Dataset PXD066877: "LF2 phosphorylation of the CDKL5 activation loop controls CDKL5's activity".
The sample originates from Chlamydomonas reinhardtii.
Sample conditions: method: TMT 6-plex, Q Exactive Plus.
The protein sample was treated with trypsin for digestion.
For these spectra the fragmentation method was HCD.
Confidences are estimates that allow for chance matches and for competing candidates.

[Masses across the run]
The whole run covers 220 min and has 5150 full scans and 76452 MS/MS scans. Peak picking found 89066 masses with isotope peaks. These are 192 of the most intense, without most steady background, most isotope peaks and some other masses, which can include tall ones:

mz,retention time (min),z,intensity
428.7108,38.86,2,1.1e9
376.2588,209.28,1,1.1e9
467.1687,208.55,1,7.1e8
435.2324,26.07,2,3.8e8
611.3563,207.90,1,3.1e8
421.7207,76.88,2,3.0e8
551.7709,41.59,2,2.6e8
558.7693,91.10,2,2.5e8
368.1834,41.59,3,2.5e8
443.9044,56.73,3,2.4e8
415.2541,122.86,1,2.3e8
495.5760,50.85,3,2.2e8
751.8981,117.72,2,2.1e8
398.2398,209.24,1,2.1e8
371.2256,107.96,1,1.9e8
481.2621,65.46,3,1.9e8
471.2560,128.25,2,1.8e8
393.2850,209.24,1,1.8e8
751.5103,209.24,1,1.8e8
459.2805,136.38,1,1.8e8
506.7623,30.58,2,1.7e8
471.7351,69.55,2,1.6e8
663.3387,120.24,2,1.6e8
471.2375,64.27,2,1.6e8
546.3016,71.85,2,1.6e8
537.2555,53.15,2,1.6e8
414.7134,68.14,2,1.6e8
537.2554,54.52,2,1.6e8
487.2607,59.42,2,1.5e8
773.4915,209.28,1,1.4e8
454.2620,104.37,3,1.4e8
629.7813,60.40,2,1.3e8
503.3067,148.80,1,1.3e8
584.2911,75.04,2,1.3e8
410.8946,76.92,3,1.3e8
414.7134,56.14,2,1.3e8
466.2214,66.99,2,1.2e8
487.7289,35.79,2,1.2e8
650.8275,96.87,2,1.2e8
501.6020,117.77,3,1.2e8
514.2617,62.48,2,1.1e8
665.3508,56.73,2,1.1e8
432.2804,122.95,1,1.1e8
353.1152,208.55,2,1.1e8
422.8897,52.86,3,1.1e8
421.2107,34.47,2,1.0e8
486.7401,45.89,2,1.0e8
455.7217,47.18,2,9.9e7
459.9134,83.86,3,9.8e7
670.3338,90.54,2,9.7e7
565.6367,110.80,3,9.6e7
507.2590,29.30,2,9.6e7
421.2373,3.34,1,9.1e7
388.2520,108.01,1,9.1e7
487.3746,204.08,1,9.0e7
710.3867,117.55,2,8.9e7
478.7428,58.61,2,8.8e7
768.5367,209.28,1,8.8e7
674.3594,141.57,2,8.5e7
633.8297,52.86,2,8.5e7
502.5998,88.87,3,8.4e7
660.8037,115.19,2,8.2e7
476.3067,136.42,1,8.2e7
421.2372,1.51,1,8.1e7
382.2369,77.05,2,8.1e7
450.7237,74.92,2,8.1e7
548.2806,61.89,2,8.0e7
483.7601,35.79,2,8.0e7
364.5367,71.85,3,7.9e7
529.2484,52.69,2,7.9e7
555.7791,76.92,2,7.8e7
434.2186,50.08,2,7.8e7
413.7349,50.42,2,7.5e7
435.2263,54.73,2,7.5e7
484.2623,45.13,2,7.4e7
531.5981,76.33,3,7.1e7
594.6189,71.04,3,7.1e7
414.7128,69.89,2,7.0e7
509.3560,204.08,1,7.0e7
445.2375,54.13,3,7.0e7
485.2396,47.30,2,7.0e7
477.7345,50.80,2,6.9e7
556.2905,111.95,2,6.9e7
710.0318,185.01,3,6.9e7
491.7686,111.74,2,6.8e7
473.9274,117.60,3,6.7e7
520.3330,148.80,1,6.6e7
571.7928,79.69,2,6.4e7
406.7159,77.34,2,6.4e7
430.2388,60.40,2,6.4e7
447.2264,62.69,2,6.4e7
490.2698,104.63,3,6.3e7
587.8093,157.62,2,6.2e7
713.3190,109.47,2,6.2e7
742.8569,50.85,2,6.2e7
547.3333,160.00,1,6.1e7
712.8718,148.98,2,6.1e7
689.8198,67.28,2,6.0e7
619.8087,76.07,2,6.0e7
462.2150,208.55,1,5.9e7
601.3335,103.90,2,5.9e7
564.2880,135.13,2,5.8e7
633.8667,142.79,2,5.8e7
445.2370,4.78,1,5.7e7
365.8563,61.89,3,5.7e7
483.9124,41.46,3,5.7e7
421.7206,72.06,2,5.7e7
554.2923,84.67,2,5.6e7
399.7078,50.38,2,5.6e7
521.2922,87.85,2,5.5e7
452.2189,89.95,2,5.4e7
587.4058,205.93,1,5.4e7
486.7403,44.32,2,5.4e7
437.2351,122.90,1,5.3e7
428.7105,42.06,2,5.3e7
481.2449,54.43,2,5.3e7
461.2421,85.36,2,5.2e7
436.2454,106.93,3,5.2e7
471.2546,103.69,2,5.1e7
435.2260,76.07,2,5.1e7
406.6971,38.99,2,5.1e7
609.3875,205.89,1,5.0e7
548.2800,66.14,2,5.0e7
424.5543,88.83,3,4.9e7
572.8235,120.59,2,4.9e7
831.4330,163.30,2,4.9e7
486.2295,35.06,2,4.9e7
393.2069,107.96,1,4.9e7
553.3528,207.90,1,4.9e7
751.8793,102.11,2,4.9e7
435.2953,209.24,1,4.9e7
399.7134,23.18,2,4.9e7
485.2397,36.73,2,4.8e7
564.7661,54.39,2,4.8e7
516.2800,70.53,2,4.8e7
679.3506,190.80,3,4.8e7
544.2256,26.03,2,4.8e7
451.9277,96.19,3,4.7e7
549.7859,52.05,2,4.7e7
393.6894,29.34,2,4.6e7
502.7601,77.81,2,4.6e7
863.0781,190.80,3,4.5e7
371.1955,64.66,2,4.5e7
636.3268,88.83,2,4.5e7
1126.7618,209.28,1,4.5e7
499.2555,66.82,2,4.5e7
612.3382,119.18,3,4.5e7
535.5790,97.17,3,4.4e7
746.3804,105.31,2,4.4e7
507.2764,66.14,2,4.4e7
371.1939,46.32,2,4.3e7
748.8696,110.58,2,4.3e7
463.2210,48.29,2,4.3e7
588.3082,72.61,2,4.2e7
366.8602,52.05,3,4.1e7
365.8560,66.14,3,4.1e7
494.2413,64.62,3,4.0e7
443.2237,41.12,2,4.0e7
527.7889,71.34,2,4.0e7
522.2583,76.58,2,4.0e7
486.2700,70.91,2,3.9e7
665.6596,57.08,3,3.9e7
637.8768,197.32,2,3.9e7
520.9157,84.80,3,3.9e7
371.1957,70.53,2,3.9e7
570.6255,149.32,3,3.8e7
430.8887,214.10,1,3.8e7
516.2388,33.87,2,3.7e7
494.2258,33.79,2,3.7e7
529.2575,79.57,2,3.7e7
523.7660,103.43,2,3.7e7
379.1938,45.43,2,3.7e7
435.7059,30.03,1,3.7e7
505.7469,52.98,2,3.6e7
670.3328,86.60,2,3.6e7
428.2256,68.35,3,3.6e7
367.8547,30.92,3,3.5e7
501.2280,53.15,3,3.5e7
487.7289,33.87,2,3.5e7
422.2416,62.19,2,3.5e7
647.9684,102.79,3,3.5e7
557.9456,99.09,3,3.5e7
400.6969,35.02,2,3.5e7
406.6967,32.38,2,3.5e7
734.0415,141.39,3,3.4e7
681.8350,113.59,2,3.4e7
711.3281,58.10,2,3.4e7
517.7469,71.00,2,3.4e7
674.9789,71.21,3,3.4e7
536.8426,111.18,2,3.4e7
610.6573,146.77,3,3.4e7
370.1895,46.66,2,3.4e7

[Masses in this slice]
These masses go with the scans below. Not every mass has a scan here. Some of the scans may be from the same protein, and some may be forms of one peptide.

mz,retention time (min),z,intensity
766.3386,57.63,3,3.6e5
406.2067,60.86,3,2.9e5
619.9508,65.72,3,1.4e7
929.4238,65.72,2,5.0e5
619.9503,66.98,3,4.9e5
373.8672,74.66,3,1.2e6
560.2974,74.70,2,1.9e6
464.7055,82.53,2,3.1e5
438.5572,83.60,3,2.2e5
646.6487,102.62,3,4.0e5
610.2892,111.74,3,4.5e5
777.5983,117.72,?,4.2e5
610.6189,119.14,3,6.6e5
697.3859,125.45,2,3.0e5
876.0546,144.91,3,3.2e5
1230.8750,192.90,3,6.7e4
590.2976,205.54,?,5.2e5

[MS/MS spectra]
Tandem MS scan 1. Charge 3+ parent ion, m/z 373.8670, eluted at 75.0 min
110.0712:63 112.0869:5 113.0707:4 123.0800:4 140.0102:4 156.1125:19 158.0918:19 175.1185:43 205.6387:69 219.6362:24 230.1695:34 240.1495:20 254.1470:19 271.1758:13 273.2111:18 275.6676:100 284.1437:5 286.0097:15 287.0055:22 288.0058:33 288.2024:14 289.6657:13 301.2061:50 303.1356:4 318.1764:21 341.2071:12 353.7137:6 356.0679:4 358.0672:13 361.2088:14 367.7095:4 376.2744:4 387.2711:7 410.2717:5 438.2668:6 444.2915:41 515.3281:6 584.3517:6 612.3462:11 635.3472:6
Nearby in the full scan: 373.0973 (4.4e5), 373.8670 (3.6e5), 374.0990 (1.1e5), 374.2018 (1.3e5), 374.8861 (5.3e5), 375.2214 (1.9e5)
Best candidate: (+229.16)-AHS(+79.97)AGVLR 99%
From: Kinesin-like protein (CHLRE_10g447500v5, A0A2K3DAZ6)
Fragment assignments: 110.0712: imm(H); 112.0869: imm(R-17); 158.0918: y1-17; 175.1185: y1; 219.6362: b2^2+; 230.1695: intact tag; 254.1470: b3-98^2+; 271.1758: y2-17; 273.2111: a1; 288.2024: y2; 289.6657: b4-98^2+; 301.2061: b1; 303.1356: b3^2+; 318.1764: b5-98^2+; 341.2071: precursor-98^3+; 361.2088: y7-98^2+; 367.7095: b6-98^2+; 387.2711: y3; 410.2717: a2; 438.2668: b2; 444.2915: y4; 515.3281: y5; 584.3517: y6-98; 635.3472: b5-98

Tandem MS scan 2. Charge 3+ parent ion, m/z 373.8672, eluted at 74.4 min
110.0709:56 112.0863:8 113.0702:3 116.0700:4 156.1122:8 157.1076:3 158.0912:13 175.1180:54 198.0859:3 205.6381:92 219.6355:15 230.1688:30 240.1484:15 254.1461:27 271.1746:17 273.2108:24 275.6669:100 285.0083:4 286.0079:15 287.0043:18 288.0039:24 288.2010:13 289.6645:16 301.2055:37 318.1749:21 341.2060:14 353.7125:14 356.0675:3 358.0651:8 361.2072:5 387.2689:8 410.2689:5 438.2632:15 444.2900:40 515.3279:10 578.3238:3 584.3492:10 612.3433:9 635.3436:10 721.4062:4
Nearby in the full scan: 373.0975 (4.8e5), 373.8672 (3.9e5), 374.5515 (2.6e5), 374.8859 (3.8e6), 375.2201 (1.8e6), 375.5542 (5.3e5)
The same precursor as scan 1. Shared peaks include scan 1's b1, b2, b2^2+, y1, y2, y3, y4 and y5.
Best candidate: (+229.16)-AHS(+79.97)AGVLR 99%
From: Kinesin-like protein (CHLRE_10g447500v5, A0A2K3DAZ6)
Fragment assignments: 110.0709: imm(H); 112.0863: imm(R-17); 157.1076: y1-18; 158.0912: y1-17; 175.1180: y1; 219.6355: b2^2+; 230.1688: intact tag; 254.1461: b3-98^2+; 271.1746: y2-17; 273.2108: a1; 288.2010: y2; 289.6645: b4-98^2+; 301.2055: b1; 318.1749: b5-98^2+; 341.2060: precursor-98^3+; 361.2072: y7-98^2+; 387.2689: y3; 410.2689: a2; 438.2632: b2; 444.2900: y4; 515.3279: y5; 578.3238: b4-98; 584.3492: y6-98; 635.3436: b5-98; 721.4062: y7-98

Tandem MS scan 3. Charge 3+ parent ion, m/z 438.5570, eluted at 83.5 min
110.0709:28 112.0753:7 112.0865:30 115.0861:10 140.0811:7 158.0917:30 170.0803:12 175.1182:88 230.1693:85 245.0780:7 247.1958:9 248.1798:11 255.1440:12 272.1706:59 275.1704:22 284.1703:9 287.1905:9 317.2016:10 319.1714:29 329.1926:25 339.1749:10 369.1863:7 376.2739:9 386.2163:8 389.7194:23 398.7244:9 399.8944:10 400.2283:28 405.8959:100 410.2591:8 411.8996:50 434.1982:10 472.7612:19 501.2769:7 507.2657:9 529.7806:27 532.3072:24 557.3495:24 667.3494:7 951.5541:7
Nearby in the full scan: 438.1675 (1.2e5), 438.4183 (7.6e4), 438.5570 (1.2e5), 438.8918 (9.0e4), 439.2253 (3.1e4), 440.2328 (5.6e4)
Best candidate: (+229.16)-YRPS(+79.97)TAGPR 90%
From: Uncharacterized protein (CHLRE_11g468900v5, A0A2K3D867)
Fragment assignments: 112.0865: imm(R-17); 158.0917: y1-17; 175.1182: y1; 230.1693: intact tag; 255.1440: y2-17; 272.1706: y2; 275.1704: b2^2+; 329.1926: y3; 400.2283: y4; 405.8959: precursor-98^3+; 472.7612: b7-98^2+; 501.2769: y5; 532.3072: b2-17; 667.3494: y7-98

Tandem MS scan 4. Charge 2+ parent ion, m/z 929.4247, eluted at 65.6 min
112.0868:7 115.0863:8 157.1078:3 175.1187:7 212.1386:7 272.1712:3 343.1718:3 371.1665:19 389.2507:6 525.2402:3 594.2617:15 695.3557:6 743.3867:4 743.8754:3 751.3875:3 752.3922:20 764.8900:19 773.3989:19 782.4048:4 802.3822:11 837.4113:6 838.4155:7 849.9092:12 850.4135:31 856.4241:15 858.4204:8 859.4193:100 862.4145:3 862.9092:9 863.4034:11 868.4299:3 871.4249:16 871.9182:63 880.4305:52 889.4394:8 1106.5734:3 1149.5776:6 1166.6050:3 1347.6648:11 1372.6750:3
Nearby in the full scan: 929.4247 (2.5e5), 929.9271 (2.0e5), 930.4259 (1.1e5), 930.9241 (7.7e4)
Best candidate: (+42.01)-GDRPGS(+79.97)PGRPGTSQGGPR 90%
From: Calpain catalytic domain-containing protein (CHLRE_10g448850v5, A0A2K3DB06)
Fragment assignments: 112.0868: imm(R-17); 157.1078: y1-18; 175.1187: y1; 272.1712: y2; 343.1718: a3; 371.1665: b3; 525.2402: b5; 594.2617: b6-98; 695.3557: y15-98^2+; 773.3989: y16-98^2+; 838.4155: y9-18; 856.4241: y9; 880.4305: precursor-98^2+; 1149.5776: y12-17; 1166.6050: y12

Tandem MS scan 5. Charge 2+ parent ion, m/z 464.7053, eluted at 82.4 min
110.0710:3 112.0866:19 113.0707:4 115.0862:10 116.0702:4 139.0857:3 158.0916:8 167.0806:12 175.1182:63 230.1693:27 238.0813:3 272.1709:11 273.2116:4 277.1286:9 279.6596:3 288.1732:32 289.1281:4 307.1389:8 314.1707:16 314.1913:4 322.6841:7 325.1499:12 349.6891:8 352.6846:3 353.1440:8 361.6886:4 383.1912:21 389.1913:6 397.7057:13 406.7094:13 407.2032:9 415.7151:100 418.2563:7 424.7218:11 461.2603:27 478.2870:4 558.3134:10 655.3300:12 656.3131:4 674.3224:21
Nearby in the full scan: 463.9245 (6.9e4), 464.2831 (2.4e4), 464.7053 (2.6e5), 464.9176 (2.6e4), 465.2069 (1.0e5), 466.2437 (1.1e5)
Best candidate: no reliable match

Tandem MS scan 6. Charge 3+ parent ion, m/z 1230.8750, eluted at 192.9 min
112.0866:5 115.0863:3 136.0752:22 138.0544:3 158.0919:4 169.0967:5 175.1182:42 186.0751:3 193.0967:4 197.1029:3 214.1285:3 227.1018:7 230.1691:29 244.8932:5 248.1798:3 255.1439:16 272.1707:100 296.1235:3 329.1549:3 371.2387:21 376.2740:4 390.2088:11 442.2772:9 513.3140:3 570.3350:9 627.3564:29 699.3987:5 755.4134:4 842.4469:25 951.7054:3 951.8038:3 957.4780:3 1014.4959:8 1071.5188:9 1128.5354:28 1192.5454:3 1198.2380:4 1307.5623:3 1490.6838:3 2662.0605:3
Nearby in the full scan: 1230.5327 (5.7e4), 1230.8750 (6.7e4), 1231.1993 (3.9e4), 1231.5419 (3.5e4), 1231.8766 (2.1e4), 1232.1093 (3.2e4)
Best candidate: none found

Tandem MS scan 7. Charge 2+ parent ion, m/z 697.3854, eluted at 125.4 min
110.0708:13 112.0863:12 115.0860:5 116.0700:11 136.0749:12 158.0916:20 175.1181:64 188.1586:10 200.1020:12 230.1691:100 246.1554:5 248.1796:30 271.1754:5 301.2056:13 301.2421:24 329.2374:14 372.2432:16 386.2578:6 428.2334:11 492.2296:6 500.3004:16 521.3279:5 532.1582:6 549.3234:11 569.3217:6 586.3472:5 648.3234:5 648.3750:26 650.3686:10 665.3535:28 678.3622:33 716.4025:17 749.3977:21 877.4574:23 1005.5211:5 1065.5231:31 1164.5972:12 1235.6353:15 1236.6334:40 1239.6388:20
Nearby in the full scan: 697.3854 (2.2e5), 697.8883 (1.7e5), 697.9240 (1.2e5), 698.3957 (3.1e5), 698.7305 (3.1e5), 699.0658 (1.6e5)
Best candidate: (+229.16)-VGYEAQQTLR 99%
From: Uncharacterized protein (CHLRE_06g283100v5, A8J250)
Fragment assignments: 112.0863: imm(R-17); 136.0749: imm(Y); 158.0916: y1-17; 175.1181: y1; 200.1020: int(AQ); 230.1691: intact tag; 271.1754: y2-17; 301.2421: a1; 329.2374: b1; 386.2578: b2; 521.3279: a3; 549.3234: b3; 650.3686: a4; 678.3622: b4; 716.4025: y6; 749.3977: b5; 877.4574: b6; 1005.5211: b7; 1065.5231: y9

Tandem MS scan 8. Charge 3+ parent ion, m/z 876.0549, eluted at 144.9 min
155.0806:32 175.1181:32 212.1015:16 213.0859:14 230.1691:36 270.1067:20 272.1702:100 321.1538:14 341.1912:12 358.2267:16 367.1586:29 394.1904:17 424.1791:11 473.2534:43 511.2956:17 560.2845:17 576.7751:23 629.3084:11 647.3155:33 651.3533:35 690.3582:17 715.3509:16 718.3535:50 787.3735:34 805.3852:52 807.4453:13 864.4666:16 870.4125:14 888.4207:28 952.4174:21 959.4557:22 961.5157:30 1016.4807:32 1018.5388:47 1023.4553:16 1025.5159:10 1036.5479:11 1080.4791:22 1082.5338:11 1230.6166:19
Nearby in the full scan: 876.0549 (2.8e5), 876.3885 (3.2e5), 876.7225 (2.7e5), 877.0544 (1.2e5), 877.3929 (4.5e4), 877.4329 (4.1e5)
Best candidate: (+229.16)-QDSSASM(+15.99)AGPGPDGPGGVGM(+15.99)GLS(+79.97)PR 99%
From: Uncharacterized protein (CHLRE_11g468900v5, A0A2K3D867)
Fragment assignments: 155.0806: int(GP); 175.1181: y1; 212.1015: int(GPG); 213.0859: int(PD); 230.1691: intact tag; 270.1067: int(GPD); 272.1702: y2; 341.1912: y3-98; 358.2267: b1; 367.1586: int(PGPD); 424.1791: int(PGPDG); 473.2534: b2; 511.2956: y5-98; 560.2845: b3; 629.3084: b4-18; 647.3155: b4; 690.3582: a5; 715.3509: y7-98; 718.3535: b5; 787.3735: b6-18; 805.3852: b6; 888.4207: b7-64; 952.4174: b7; 959.4557: b8-64; 1016.4807: b9-64; 1023.4553: b8; 1025.5159: y11-98; 1080.4791: b9; 1082.5338: y12-98

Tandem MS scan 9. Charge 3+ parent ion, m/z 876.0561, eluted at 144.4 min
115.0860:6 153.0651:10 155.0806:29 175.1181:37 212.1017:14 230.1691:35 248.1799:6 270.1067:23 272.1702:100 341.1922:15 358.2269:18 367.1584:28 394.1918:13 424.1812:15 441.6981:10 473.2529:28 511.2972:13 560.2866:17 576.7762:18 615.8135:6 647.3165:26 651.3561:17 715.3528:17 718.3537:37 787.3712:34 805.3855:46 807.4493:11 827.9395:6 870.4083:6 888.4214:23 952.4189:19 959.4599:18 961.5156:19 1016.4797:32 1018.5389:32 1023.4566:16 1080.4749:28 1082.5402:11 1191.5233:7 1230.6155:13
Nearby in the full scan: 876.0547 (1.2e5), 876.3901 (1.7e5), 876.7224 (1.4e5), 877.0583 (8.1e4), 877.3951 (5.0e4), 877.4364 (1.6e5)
The same precursor as scan 8. Recurring here: scan 8's b4, b5, b6, b7, b8, b9, y1 and y2.
Best candidate: (+229.16)-QDSSASM(+15.99)AGPGPDGPGGVGM(+15.99)GLS(+79.97)PR 99%
From: Uncharacterized protein (CHLRE_11g468900v5, A0A2K3D867)
Fragment assignments: 155.0806: int(GP); 175.1181: y1; 212.1017: int(GPG); 230.1691: intact tag; 270.1067: int(GPD); 272.1702: y2; 341.1922: y3-98; 358.2269: b1; 367.1584: int(PGPD); 424.1812: int(PGPDG); 473.2529: b2; 511.2972: y5-98; 560.2866: b3; 647.3165: b4; 715.3528: y7-98; 718.3537: b5; 787.3712: b6-18; 805.3855: b6; 888.4214: b7-64; 952.4189: b7; 959.4599: b8-64; 1016.4797: b9-64; 1023.4566: b8; 1080.4749: b9; 1082.5402: y12-98

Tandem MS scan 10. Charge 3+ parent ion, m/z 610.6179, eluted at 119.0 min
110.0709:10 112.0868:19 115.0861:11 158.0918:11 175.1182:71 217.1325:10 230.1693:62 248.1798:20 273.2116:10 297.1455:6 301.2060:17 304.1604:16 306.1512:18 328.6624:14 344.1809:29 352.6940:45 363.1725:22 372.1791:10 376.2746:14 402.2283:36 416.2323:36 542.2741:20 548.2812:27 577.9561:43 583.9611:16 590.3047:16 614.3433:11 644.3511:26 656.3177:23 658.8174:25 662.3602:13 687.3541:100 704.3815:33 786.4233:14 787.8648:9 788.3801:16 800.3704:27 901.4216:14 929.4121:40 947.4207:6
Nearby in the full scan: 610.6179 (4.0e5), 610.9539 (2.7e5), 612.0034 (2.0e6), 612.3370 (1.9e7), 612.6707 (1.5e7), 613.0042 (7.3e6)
Best candidate: (+229.16)-ADGS(+79.97)NSGEVPFRER 85%; (+229.16)-ADGSNS(+79.97)GEVPFRER 15%
The fragments leave the site open.
From: Protein kinase domain-containing protein (CHLRE_03g206650v5, A8IX78)
Fragment assignments under the best match: 112.0868: imm(R-17); 158.0918: y1-17; 175.1182: y1; 230.1693: intact tag; 273.2116: a1; 301.2060: b1; 304.1604: y2; 344.1809: y5-17^2+; 352.6940: y5^2+; 402.2283: y6^2+; 416.2323: b2; 542.2741: b4-98; 577.9561: precursor-98^3+; 590.3047: y4-17; 656.3177: b5-98; 658.8174: y12-98^2+; 687.3541: y5-17; 704.3815: y5; 786.4233: y6-17; 800.3704: b7-98; 929.4121: b8-98

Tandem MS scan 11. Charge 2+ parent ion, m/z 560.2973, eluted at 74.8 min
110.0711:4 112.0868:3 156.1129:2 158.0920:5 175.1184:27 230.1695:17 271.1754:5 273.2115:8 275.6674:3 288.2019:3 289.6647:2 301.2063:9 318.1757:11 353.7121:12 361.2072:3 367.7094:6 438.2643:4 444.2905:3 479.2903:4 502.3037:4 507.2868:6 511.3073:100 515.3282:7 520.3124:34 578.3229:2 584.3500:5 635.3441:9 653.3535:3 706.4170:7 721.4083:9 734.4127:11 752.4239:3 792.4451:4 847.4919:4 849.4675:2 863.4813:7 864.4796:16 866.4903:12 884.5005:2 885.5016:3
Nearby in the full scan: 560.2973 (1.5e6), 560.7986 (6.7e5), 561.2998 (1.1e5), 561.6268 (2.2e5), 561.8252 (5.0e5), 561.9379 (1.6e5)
The same neutral mass as scan 2, in a different charge state and at about the same time. The peaks in common include scan 2's b1, b2, y1, y2, y4 and y5.
Best candidate: (+229.16)-AHS(+79.97)AGVLR 99%
From: Kinesin-like protein (CHLRE_10g447500v5, A0A2K3DAZ6)
Fragment assignments: 110.0711: imm(H); 112.0868: imm(R-17); 158.0920: y1-17; 175.1184: y1; 230.1695: intact tag; 271.1754: y2-17; 273.2115: a1; 288.2019: y2; 289.6647: b4-98^2+; 301.2063: b1; 318.1757: b5-98^2+; 361.2072: y7-98^2+; 367.7094: b6-98^2+; 438.2643: b2; 444.2905: y4; 507.2868: b3-98; 511.3073: precursor-98^2+; 515.3282: y5; 578.3229: b4-98; 584.3500: y6-98; 635.3441: b5-98; 721.4083: y7-98; 734.4127: b6-98; 847.4919: b7-98

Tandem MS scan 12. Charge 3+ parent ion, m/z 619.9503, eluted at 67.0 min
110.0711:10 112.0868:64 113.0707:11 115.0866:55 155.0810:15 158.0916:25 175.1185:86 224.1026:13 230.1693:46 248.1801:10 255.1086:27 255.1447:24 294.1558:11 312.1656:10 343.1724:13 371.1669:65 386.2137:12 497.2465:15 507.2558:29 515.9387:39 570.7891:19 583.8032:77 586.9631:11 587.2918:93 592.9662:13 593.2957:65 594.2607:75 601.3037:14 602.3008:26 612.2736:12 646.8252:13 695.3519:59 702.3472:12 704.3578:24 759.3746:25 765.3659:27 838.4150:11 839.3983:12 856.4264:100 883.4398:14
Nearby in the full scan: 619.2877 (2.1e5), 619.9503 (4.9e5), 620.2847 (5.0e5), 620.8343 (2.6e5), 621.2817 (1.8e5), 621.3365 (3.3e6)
Same neutral mass as scan 4, in a different charge state. The peaks in common include scan 4's b3, y1 and y9.
Best candidate: (+42.01)-GDRPGS(+79.97)PGRPGTSQGGPR 99%
From: Calpain catalytic domain-containing protein (CHLRE_10g448850v5, A0A2K3DB06)
Fragment assignments: 112.0868: imm(R-17); 155.0810: int(PG); 158.0916: y1-17; 175.1185: y1; 255.1447: y2-17; 312.1656: y3-17; 343.1724: a3; 371.1669: b3; 386.2137: y4; 497.2465: y5-17; 583.8032: y12^2+; 587.2918: precursor-98^3+; 594.2607: b6-98; 601.3037: y6; 646.8252: y14-98^2+; 695.3519: y15-98^2+; 702.3472: y7; 759.3746: y8; 838.4150: y9-18; 839.3983: y9-17; 856.4264: y9

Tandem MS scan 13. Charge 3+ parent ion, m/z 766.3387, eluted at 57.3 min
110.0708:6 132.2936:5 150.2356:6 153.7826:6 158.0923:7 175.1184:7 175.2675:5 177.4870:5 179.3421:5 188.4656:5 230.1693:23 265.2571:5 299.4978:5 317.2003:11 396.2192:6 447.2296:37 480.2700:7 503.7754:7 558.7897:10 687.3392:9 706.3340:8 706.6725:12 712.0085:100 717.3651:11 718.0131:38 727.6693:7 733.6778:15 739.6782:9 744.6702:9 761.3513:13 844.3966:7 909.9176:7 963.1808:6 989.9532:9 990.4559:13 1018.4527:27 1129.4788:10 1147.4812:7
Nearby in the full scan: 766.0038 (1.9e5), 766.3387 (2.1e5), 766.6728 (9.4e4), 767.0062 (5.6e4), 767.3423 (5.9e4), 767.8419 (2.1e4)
Best candidate: (+229.16)-SPM(+15.99)RQS(+79.97)HEGAEAGGEGAGSR via the M+1 peak 80%; (+229.16)-S(+79.97)PM(+15.99)RQSHEGAEAGGEGAGSR via the M+1 peak 10%
The fragments leave the site open.
From: Protein kinase domain-containing protein (CHLRE_03g206650v5, A8IX78)
Fragment assignments under the best match: 110.0708: imm(H); 158.0923: y1-17; 175.1184: y1; 230.1693: intact tag; 317.2003: b1; 447.2296: y5; 744.6702: precursor-64^3+; 761.3513: y9; 1018.4527: y12; 1129.4788: y13-18

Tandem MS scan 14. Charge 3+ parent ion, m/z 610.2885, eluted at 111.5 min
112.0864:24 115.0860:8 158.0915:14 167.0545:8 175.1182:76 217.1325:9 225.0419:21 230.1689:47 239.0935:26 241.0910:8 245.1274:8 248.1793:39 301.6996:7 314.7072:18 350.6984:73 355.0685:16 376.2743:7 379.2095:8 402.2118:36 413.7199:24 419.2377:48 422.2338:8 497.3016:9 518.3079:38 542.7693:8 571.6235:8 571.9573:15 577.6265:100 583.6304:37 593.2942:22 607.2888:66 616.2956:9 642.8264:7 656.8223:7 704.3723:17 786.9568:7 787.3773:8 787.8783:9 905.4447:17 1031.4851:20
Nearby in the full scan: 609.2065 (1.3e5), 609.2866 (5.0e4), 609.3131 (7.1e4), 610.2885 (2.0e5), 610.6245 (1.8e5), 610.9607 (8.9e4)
Best candidate: (+229.16)-QRADGS(+79.97)NSGEVPFR 98%
From: Protein kinase domain-containing protein (CHLRE_03g206650v5, A8IX78)
Fragment assignments: 112.0864: imm(R-17); 158.0915: y1-17; 175.1182: y1; 217.1325: int(PF-28); 230.1689: intact tag; 245.1274: int(PF); 350.6984: b4^2+; 379.2095: b5^2+; 402.2118: y3-17; 413.7199: b6-98^2+; 419.2377: y3; 497.3016: b2-17; 518.3079: y4; 542.7693: b9-98^2+; 577.6265: precursor-98^3+; 607.2888: b10-98^2+; 656.8223: b11-98^2+; 704.3723: y6; 905.4447: y8; 1031.4851: y10-98

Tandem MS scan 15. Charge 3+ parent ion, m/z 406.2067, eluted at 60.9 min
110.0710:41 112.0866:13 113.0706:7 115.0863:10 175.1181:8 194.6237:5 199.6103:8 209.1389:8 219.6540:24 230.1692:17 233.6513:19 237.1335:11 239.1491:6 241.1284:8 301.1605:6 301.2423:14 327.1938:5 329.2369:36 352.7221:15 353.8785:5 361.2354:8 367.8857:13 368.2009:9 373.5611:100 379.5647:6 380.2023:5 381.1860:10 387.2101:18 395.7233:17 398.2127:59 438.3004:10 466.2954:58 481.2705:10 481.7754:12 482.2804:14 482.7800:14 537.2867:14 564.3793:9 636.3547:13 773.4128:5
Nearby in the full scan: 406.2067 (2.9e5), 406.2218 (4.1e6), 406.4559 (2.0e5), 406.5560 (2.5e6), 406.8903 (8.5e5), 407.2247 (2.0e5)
Best candidate: (+42.01)-QRARVT(+79.97)HAR 80%; none of these 20%
From: Uncharacterized protein (CHLRE_08g384320v5, A0A2K3DIA4), if the peptide is right
Fragment assignments: 110.0710: imm(H); 112.0866: imm(R-17); 175.1181: y1; 199.6103: b3^2+; 327.1938: b5^2+; 380.2023: b3-18; 381.1860: b3-17; 398.2127: b3; 537.2867: b4-17; 636.3547: b5-17

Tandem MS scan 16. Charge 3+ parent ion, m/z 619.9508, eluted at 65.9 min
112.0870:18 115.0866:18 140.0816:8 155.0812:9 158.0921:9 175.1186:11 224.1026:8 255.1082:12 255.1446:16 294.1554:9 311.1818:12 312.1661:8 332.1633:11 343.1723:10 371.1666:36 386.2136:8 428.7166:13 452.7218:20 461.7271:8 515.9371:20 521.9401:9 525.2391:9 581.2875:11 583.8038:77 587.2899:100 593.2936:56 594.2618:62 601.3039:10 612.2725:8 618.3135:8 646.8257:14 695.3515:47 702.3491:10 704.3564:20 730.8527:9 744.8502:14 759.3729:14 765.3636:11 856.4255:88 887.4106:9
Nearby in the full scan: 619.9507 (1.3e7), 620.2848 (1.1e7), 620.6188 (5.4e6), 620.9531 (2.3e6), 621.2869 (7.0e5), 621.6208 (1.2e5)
Same precursor as scan 12. Shared peaks include scan 12's b3, y1, y4, y6, y7, y8, y9 and y12^2+.
Best candidate: (+42.01)-GDRPGS(+79.97)PGRPGTSQGGPR 99%
From: Calpain catalytic domain-containing protein (CHLRE_10g448850v5, A0A2K3DB06)
Fragment assignments: 112.0870: imm(R-17); 155.0812: int(PG); 158.0921: y1-17; 175.1186: y1; 255.1446: y2-17; 311.1818: y3-18; 312.1661: y3-17; 343.1723: a3; 371.1666: b3; 386.2136: y4; 428.7166: y9^2+; 452.7218: b9-98^2+; 525.2391: b5; 583.8038: y12^2+; 587.2899: precursor-98^3+; 594.2618: b6-98; 601.3039: y6; 618.3135: y13-98^2+; 646.8257: y14-98^2+; 695.3515: y15-98^2+; 702.3491: y7; 744.8502: b16-98^2+; 759.3729: y8; 856.4255: y9

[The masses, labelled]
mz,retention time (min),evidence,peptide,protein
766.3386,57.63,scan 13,(+229.16)-SPM(+15.99)RQS(+79.97)HEGAEAGGEGAGSR via the M+1 peak (site uncertain),Protein kinase domain-containing protein (A8IX78)
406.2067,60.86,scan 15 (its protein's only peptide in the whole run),(+42.01)-QRARVT(+79.97)HAR (uncertain),"Uncharacterized protein (A0A2K3DIA4), if the peptide is right (rests on one peptide)"
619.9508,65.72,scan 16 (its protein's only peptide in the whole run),(+42.01)-GDRPGS(+79.97)PGRPGTSQGGPR,Calpain catalytic domain-containing protein (A0A2K3DB06) (rests on one peptide)
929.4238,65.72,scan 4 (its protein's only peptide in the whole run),(+42.01)-GDRPGS(+79.97)PGRPGTSQGGPR,Calpain catalytic domain-containing protein (A0A2K3DB06) (rests on one peptide)
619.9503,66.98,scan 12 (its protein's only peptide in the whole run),(+42.01)-GDRPGS(+79.97)PGRPGTSQGGPR,Calpain catalytic domain-containing protein (A0A2K3DB06) (rests on one peptide)
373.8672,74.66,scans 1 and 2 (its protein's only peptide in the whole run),(+229.16)-AHS(+79.97)AGVLR,Kinesin-like protein (A0A2K3DAZ6) (rests on one peptide)
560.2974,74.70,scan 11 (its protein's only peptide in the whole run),(+229.16)-AHS(+79.97)AGVLR,Kinesin-like protein (A0A2K3DAZ6) (rests on one peptide)
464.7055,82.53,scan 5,not assigned,-
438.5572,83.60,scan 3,(+229.16)-YRPS(+79.97)TAGPR,Uncharacterized protein (A0A2K3D867)
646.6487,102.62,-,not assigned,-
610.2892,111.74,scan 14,(+229.16)-QRADGS(+79.97)NSGEVPFR,Protein kinase domain-containing protein (A8IX78)
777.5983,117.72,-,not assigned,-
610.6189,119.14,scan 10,(+229.16)-ADGS(+79.97)NSGEVPFRER (site uncertain),Protein kinase domain-containing protein (A8IX78)
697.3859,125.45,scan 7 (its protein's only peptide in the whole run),(+229.16)-VGYEAQQTLR,Uncharacterized protein (A8J250) (rests on one peptide)
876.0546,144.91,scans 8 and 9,(+229.16)-QDSSASM(+15.99)AGPGPDGPGGVGM(+15.99)GLS(+79.97)PR,Uncharacterized protein (A0A2K3D867)
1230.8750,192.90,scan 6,not assigned,-
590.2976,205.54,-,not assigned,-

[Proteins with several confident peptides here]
- Scans 3, 8 and 9: 2 peptides of Uncharacterized protein (CHLRE_11g468900v5, A0A2K3D867). These scans cover residues 120-128 and 202-226 of its 654 residues.
- Scans 10, 13 and 14: 3 peptides of Protein kinase domain-containing protein (CHLRE_03g206650v5, A8IX78). These scans cover residues 489-508 and 555-570 of its 629 residues.